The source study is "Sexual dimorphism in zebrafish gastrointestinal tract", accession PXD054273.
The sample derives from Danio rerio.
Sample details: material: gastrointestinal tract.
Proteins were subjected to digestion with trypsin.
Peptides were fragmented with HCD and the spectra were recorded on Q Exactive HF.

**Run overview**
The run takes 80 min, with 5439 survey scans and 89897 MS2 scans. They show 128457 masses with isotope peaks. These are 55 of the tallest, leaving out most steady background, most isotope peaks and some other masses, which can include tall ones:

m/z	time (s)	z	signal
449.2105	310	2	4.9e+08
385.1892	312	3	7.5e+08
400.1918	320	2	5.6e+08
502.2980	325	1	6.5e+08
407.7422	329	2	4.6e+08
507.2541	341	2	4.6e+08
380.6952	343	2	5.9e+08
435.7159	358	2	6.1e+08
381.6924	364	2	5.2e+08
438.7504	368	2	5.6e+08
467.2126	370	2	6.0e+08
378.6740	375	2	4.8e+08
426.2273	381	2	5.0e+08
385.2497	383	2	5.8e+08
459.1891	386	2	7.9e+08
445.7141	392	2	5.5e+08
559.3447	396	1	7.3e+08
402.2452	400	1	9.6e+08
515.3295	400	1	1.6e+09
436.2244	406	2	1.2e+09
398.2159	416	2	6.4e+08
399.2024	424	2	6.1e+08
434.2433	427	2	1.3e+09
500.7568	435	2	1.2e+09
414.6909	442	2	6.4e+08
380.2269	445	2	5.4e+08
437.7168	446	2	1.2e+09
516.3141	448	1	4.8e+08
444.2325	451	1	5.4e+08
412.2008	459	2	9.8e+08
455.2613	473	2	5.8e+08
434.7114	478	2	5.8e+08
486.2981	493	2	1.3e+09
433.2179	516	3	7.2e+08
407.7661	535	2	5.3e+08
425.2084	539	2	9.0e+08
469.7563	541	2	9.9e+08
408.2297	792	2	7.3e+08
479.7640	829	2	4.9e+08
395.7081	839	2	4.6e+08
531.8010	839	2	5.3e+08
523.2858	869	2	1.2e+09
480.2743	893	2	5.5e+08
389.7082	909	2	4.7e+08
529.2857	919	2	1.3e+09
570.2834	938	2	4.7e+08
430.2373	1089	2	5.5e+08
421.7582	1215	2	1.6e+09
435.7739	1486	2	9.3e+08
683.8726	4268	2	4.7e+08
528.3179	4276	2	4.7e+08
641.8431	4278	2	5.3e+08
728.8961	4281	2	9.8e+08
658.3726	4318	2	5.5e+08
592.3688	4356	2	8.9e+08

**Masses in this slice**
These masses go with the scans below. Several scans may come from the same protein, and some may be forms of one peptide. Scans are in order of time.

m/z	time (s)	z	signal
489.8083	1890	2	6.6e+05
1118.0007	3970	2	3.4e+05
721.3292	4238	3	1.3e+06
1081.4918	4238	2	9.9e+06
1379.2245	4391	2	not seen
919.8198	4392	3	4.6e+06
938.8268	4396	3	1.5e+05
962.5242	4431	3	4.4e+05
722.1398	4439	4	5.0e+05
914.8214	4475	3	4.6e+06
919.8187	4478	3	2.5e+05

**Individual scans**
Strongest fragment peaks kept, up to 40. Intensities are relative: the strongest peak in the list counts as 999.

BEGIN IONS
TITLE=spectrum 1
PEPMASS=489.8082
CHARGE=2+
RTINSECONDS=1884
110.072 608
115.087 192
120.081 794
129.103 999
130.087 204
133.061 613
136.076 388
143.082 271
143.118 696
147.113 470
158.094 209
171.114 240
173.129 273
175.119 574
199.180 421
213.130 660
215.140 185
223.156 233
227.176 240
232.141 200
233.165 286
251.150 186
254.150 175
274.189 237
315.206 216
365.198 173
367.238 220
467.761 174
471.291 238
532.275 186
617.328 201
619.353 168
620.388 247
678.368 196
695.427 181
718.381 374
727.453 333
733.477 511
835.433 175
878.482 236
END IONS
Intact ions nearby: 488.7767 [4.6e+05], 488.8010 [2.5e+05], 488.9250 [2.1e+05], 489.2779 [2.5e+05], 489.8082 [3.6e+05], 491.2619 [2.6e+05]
Candidate peptides: {"KAHGILLLN": 0.98}
Ions assigned: {"y1": 133.06, "b5^2+": 254.15, "b6": 620.39, "b7": 733.48, "b7^2+": 367.24, "imm H": 110.07}

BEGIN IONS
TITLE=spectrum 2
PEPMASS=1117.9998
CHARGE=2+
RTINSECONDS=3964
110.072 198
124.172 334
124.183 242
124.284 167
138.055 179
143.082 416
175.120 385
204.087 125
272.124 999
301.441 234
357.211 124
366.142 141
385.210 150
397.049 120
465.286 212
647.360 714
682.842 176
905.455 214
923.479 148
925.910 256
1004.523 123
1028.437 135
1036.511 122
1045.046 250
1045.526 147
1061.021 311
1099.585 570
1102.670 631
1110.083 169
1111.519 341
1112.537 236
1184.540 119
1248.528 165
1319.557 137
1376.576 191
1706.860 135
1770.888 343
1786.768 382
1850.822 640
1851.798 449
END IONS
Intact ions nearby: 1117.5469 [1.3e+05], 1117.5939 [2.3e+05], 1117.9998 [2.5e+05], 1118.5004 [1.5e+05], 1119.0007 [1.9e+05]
Candidate peptides: {"AAEIPYDVQYADID[Carbamidomethyl]YM[Oxidation]ER": 0.10, "AAEIPYDVQYAD[Carbamidomethyl]IDYM[Oxidation]ER": 0.10, "AAEIPYDVQYADIDYM[Oxidation]E[Carbamidomethyl]R": 0.10, "AAEIPYD[Carbamidomethyl]VQYADIDYM[Oxidation]ER": 0.05}
The fragments leave the site open.
Ions assigned under the best match: {"y1": 175.12, "y9": 1248.53, "y10": 1376.58, "y14": 1850.82, "y14^2+": 925.91, "b2": 143.08, "b3": 272.12, "b4": 385.21}

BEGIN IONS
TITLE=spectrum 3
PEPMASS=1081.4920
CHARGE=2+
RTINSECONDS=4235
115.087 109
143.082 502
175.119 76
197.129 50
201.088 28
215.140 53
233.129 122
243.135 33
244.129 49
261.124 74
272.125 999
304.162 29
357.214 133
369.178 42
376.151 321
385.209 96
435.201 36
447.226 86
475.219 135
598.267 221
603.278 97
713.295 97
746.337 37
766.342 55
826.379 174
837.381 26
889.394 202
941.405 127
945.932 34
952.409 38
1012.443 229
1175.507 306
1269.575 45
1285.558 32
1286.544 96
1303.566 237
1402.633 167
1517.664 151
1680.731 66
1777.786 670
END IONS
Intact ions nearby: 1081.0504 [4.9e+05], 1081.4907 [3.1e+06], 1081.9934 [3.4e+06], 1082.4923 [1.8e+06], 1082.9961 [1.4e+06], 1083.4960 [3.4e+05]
Candidate peptides: {"AAEIPYDVQYADIDYMER": 0.99}
Ions assigned: {"y1": 175.12, "y2": 304.16, "y3": 435.20, "y4": 598.27, "y5": 713.30, "y6": 826.38, "y7": 941.41, "y8": 1012.44, "y9": 1175.51, "y10": 1303.57, "y11": 1402.63, "y12": 1517.66, "y13": 1680.73, "y14": 1777.79, "y14^2+": 889.39, "y15^2+": 945.93, "b2": 143.08, "b3": 272.13, "b4": 385.21, "y10-18": 1285.56, "y10-17": 1286.54, "a2": 115.09, "a3": 244.13, "a4": 357.21, "internal-AE": 201.09, "internal-EI-28": 215.14, "internal-PY-28": 233.13, "internal-EI": 243.14, "internal-PY": 261.12, "internal-PYD": 376.15, "internal-PYDV": 475.22, "internal-PYDVQ": 603.28, "internal-PYDVQY": 766.34}

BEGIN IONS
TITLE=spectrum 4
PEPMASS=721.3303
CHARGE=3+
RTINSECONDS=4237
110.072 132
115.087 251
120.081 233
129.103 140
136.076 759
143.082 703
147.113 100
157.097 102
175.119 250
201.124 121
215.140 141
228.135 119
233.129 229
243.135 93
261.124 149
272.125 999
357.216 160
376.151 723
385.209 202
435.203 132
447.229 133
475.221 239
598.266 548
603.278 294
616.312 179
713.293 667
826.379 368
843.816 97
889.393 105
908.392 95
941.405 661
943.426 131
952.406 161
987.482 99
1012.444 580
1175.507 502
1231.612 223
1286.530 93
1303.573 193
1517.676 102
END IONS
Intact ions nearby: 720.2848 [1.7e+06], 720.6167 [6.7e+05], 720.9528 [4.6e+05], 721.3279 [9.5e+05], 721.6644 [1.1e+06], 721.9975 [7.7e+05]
Same neutral mass as scan 3, at another charge and at about the same time. Recurring here: that scan's y4, y5, y6, y7, y8, y9, y10 and y14^2+.
Candidate peptides: {"AAEIPYDVQYADIDYMER": 0.99}
Ions assigned: {"y1": 175.12, "y3": 435.20, "y4": 598.27, "y5": 713.29, "y6": 826.38, "y7": 941.41, "y8": 1012.44, "y9": 1175.51, "y10": 1303.57, "y14^2+": 889.39, "b2": 143.08, "b3": 272.13, "b4": 385.21, "b9": 987.48, "y10-17": 1286.53, "a2": 115.09, "a4": 357.22, "internal-EI-28": 215.14, "internal-VQ": 228.14, "internal-PY-28": 233.13, "internal-EI": 243.14, "internal-PY": 261.12, "internal-PYD": 376.15, "internal-PYDV": 475.22, "internal-PYDVQ": 603.28, "imm Y": 136.08}

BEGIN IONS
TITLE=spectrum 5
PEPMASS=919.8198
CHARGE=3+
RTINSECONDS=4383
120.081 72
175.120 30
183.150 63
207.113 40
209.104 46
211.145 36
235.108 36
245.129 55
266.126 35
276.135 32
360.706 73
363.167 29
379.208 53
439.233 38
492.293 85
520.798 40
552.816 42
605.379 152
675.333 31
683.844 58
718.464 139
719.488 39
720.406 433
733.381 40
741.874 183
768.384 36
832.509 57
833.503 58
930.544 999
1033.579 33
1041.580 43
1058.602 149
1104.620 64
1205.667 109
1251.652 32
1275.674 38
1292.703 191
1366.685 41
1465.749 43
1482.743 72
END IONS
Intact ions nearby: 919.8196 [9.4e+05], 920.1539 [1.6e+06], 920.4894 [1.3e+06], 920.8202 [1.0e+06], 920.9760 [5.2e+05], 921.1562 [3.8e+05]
Candidate peptides: {"AHGILLLNSNAM[Oxidation]DVSFQPIPALTYR": 0.99}
Ions assigned: {"y1": 175.12, "y3": 439.23, "y6": 720.41, "y6^2+": 360.71, "y8": 930.54, "y9": 1058.60, "y10": 1205.67, "y11": 1292.70, "b2": 209.10, "b3": 266.13, "b4": 379.21, "b5": 492.29, "b6": 605.38, "b7": 718.46, "b8": 832.51, "b10": 1033.58, "b11": 1104.62, "b11^2+": 552.82, "b12": 1251.65, "b13": 1366.69, "b13^2+": 683.84, "b14": 1465.75, "b14^2+": 733.38, "y9-17": 1041.58, "y9-18^2+": 520.80, "y11-17": 1275.67, "b13-17^2+": 675.33, "b15-17^2+": 768.38, "internal-PI-28": 183.15, "internal-SF-28": 207.11, "internal-PI": 211.15, "internal-SF": 235.11, "internal-FQ": 276.14, "internal-SFQ": 363.17, "imm F": 120.08}

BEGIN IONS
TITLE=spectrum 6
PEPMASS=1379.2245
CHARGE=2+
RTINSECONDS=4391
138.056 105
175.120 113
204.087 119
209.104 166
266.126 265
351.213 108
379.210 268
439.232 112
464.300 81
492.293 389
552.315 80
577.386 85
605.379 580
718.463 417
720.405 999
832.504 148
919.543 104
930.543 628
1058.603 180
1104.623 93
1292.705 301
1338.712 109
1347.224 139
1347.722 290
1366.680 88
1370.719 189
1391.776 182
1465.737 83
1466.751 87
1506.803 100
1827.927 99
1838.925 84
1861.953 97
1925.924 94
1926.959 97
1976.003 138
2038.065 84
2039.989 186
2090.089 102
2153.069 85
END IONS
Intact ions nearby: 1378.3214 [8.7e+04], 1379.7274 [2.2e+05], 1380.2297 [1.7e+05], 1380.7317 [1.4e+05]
The same neutral mass as scan 5, at another charge and at about the same time. Recurring here: that scan's b13, b14, y1, y3, y6, y8, y9 and y11.
Candidate peptides: {"AHGILLLNSNAM[Oxidation]DVSFQPIPALTYR": 0.99}
Ions assigned: {"y1": 175.12, "y3": 439.23, "y4": 552.32, "y6": 720.41, "y8": 930.54, "y9": 1058.60, "y11": 1292.71, "y12": 1391.78, "y13": 1506.80, "y16": 1838.93, "y18": 2039.99, "y19": 2153.07, "b2": 209.10, "b3": 266.13, "b4": 379.21, "b5": 492.29, "b6": 605.38, "b7": 718.46, "b8": 832.50, "b9": 919.54, "b11": 1104.62, "b13": 1366.68, "b14": 1465.74, "b17": 1827.93, "b19": 2038.07, "y17-64": 1861.95, "y18-64": 1976.00, "a4": 351.21, "a5": 464.30, "a6": 577.39, "precursor-64^2+": 1347.22, "precursor-17^2+": 1370.72, "precursor-64^2+ M+1": 1347.72, "b14 M+1": 1466.75}

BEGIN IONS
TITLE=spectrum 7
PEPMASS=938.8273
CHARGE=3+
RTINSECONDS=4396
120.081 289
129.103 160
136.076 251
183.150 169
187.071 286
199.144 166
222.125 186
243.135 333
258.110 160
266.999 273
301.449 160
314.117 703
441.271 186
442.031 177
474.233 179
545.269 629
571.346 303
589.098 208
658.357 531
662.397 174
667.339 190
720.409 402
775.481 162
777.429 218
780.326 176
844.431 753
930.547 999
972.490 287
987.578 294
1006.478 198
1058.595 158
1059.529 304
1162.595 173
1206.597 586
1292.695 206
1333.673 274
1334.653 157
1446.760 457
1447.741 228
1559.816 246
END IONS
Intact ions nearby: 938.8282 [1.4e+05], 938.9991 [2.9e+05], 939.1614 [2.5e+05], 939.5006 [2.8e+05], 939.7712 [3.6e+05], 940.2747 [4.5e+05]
Candidate peptides: {"AH[Carbamidomethyl]GILLLNSNAM[Oxidation]DVSFQPIPALTYR": 0.35}
Ions assigned: {"y6": 720.41, "y8": 930.55, "y9": 1058.60, "y11": 1292.70, "b6": 662.40, "b7": 775.48, "imm F": 120.08, "imm Y": 136.08}

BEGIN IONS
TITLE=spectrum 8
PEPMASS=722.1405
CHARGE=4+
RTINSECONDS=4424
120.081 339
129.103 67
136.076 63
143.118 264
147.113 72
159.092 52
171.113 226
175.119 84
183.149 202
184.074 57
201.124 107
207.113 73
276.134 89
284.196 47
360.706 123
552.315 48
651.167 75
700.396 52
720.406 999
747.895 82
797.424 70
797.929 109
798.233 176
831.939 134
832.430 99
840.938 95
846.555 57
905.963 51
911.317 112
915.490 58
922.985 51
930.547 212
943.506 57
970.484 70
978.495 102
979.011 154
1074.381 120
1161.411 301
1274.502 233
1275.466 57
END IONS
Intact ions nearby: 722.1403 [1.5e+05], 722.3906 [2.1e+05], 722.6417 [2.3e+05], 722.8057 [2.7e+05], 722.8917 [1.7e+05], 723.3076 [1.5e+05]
Compared with scan 5, the neutral mass is about 128.10 Da heavier. The peaks in common include scan 5's y1, y6, y6^2+ and y8. Moved by the same mass, divided by the ion's charge: that scan's b7 to 846.56 (b8 here), b13^2+ to 747.90 (b14^2+ here), b14^2+ to 797.42 (b15^2+ here).
Candidate peptides: {"KAHGILLLNSNAM[Oxidation]DVSFQPIPALTYR": 0.90}
Ions assigned: {"y1": 175.12, "y4": 552.32, "y6": 720.41, "y6^2+": 360.71, "y8": 930.55, "b8": 846.56, "b14^2+": 747.90, "b15^2+": 797.42, "b16^2+": 840.94, "b18^2+": 978.50, "b16-18^2+": 831.94, "b16-17^2+": 832.43, "b17-17^2+": 905.96, "internal-GI-28": 143.12, "internal-GI": 171.11, "internal-FQ": 276.13, "internal-GIL": 284.20, "imm F": 120.08, "imm Y": 136.08, "b15^2+ M+1": 797.93}

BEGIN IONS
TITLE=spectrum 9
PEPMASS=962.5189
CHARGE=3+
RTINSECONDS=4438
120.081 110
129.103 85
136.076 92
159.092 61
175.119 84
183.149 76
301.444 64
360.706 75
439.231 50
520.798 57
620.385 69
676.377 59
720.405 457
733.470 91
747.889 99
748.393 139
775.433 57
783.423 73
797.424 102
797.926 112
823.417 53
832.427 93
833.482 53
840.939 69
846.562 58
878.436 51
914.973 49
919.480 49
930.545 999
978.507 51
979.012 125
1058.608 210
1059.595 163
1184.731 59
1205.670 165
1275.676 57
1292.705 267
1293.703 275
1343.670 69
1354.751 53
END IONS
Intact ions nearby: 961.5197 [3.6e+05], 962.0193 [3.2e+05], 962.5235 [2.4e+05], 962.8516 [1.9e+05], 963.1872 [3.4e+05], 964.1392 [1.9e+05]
Same neutral mass as scan 8, at another charge and at about the same time. Shared peaks include scan 8's b14^2+, b15^2+, b16^2+, b18^2+, y1, y6, y6^2+ and y8.
Candidate peptides: {"KAHGILLLNSNAM[Oxidation]DVSFQPIPALTYR": 0.90}
Ions assigned: {"y1": 175.12, "y3": 439.23, "y6": 720.41, "y6^2+": 360.71, "y7": 833.48, "y8": 930.55, "y9": 1058.61, "y10": 1205.67, "y11": 1292.71, "b6": 620.39, "b7": 733.47, "b8": 846.56, "b14^2+": 747.89, "b15^2+": 797.42, "b16^2+": 840.94, "b18^2+": 978.51, "y9-18^2+": 520.80, "y11-17": 1275.68, "b16-17^2+": 832.43, "imm F": 120.08, "imm Y": 136.08, "b14^2+ M+1": 748.39, "b15^2+ M+1": 797.93, "y11 M+1": 1293.70}

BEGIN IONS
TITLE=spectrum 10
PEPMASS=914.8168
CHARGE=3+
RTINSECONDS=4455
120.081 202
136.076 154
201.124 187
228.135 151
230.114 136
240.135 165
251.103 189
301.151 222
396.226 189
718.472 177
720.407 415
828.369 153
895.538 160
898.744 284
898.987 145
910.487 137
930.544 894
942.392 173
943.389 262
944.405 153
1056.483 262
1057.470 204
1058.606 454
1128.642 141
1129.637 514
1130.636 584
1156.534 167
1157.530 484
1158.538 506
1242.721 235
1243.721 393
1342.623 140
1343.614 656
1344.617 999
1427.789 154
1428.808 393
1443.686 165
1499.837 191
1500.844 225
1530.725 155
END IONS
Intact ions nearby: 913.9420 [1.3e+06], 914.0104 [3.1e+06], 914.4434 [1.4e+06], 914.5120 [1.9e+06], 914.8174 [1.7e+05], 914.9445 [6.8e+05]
Candidate peptides: {"AHGILLLNSN[Deamidated]AMDVSFQPIPALTYR": 0.25, "AHGILLLN[Deamidated]SNAMDVSFQPIPALTYR": 0.20, "AHGILLLNSNAMDVSFQPIPALTYR selected as M+1": 0.10}
Ions assigned under the best match: {"y6": 720.41, "y8": 930.54, "y9": 1058.61, "b7": 718.47, "imm F": 120.08, "imm Y": 136.08}

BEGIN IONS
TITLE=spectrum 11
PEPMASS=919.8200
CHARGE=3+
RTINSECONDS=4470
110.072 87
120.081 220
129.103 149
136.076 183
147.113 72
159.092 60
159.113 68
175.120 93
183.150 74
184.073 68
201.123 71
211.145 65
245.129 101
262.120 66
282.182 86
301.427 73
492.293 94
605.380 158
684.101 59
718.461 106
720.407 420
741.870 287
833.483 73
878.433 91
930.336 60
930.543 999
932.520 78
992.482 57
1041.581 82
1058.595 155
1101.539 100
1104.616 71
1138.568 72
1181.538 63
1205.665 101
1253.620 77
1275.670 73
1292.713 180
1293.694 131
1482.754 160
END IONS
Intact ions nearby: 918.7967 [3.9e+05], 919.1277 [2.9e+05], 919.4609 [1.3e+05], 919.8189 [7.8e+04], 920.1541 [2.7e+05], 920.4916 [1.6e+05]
The same precursor as scan 5. Recurring here: scan 5's b7, b11, y1, y6, y8, y9, y10 and y11.
Candidate peptides: {"AHGILLLNSNAM[Oxidation]DVSFQPIPALTYR": 0.90}
Ions assigned: {"y1": 175.12, "y6": 720.41, "y7": 833.48, "y8": 930.54, "y9": 1058.60, "y10": 1205.67, "y11": 1292.71, "b5": 492.29, "b6": 605.38, "b7": 718.46, "b11": 1104.62, "y9-17": 1041.58, "y11-17": 1275.67, "internal-PI-28": 183.15, "internal-PI": 211.15, "internal-IPA": 282.18, "imm H": 110.07, "imm F": 120.08, "imm Y": 136.08}

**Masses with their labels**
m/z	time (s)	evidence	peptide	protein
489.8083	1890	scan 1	KAHGILLLN	Sucrase-isomaltase, intestinal (A0AC58HWA7)
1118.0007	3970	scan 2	AAEIPYDVQYADID[Carbamidomethyl]YM[Oxidation]ER (only a guess)	Sucrase-isomaltase, intestinal (A0AC58HWA7), if the peptide is right
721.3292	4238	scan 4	AAEIPYDVQYADIDYMER	Sucrase-isomaltase, intestinal (A0AC58HWA7)
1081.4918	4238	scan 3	AAEIPYDVQYADIDYMER	Sucrase-isomaltase, intestinal (A0AC58HWA7)
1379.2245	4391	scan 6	AHGILLLNSNAM[Oxidation]DVSFQPIPALTYR	Sucrase-isomaltase, intestinal (A0AC58HWA7)
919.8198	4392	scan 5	AHGILLLNSNAM[Oxidation]DVSFQPIPALTYR	Sucrase-isomaltase, intestinal (A0AC58HWA7)
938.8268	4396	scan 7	AH[Carbamidomethyl]GILLLNSNAM[Oxidation]DVSFQPIPALTYR (only a guess)	Sucrase-isomaltase, intestinal (A0AC58HWA7), if the peptide is right
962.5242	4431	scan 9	KAHGILLLNSNAM[Oxidation]DVSFQPIPALTYR	Sucrase-isomaltase, intestinal (A0AC58HWA7)
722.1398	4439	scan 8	KAHGILLLNSNAM[Oxidation]DVSFQPIPALTYR	Sucrase-isomaltase, intestinal (A0AC58HWA7)
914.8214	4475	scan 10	AHGILLLNSN[Deamidated]AMDVSFQPIPALTYR (only a guess)	Sucrase-isomaltase, intestinal (A0AC58HWA7), if the peptide is right
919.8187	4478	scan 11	AHGILLLNSNAM[Oxidation]DVSFQPIPALTYR	Sucrase-isomaltase, intestinal (A0AC58HWA7)

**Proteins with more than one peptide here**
- Scans 1, 3, 4, 5, 6, 8, 9 and 11: 4 peptides of Sucrase-isomaltase, intestinal (si, A0AC58HWA7). These scans cover residues 1139-1164 and 1226-1243 of its 1809 residues. Scans 2, 7 and 10 may belong here too.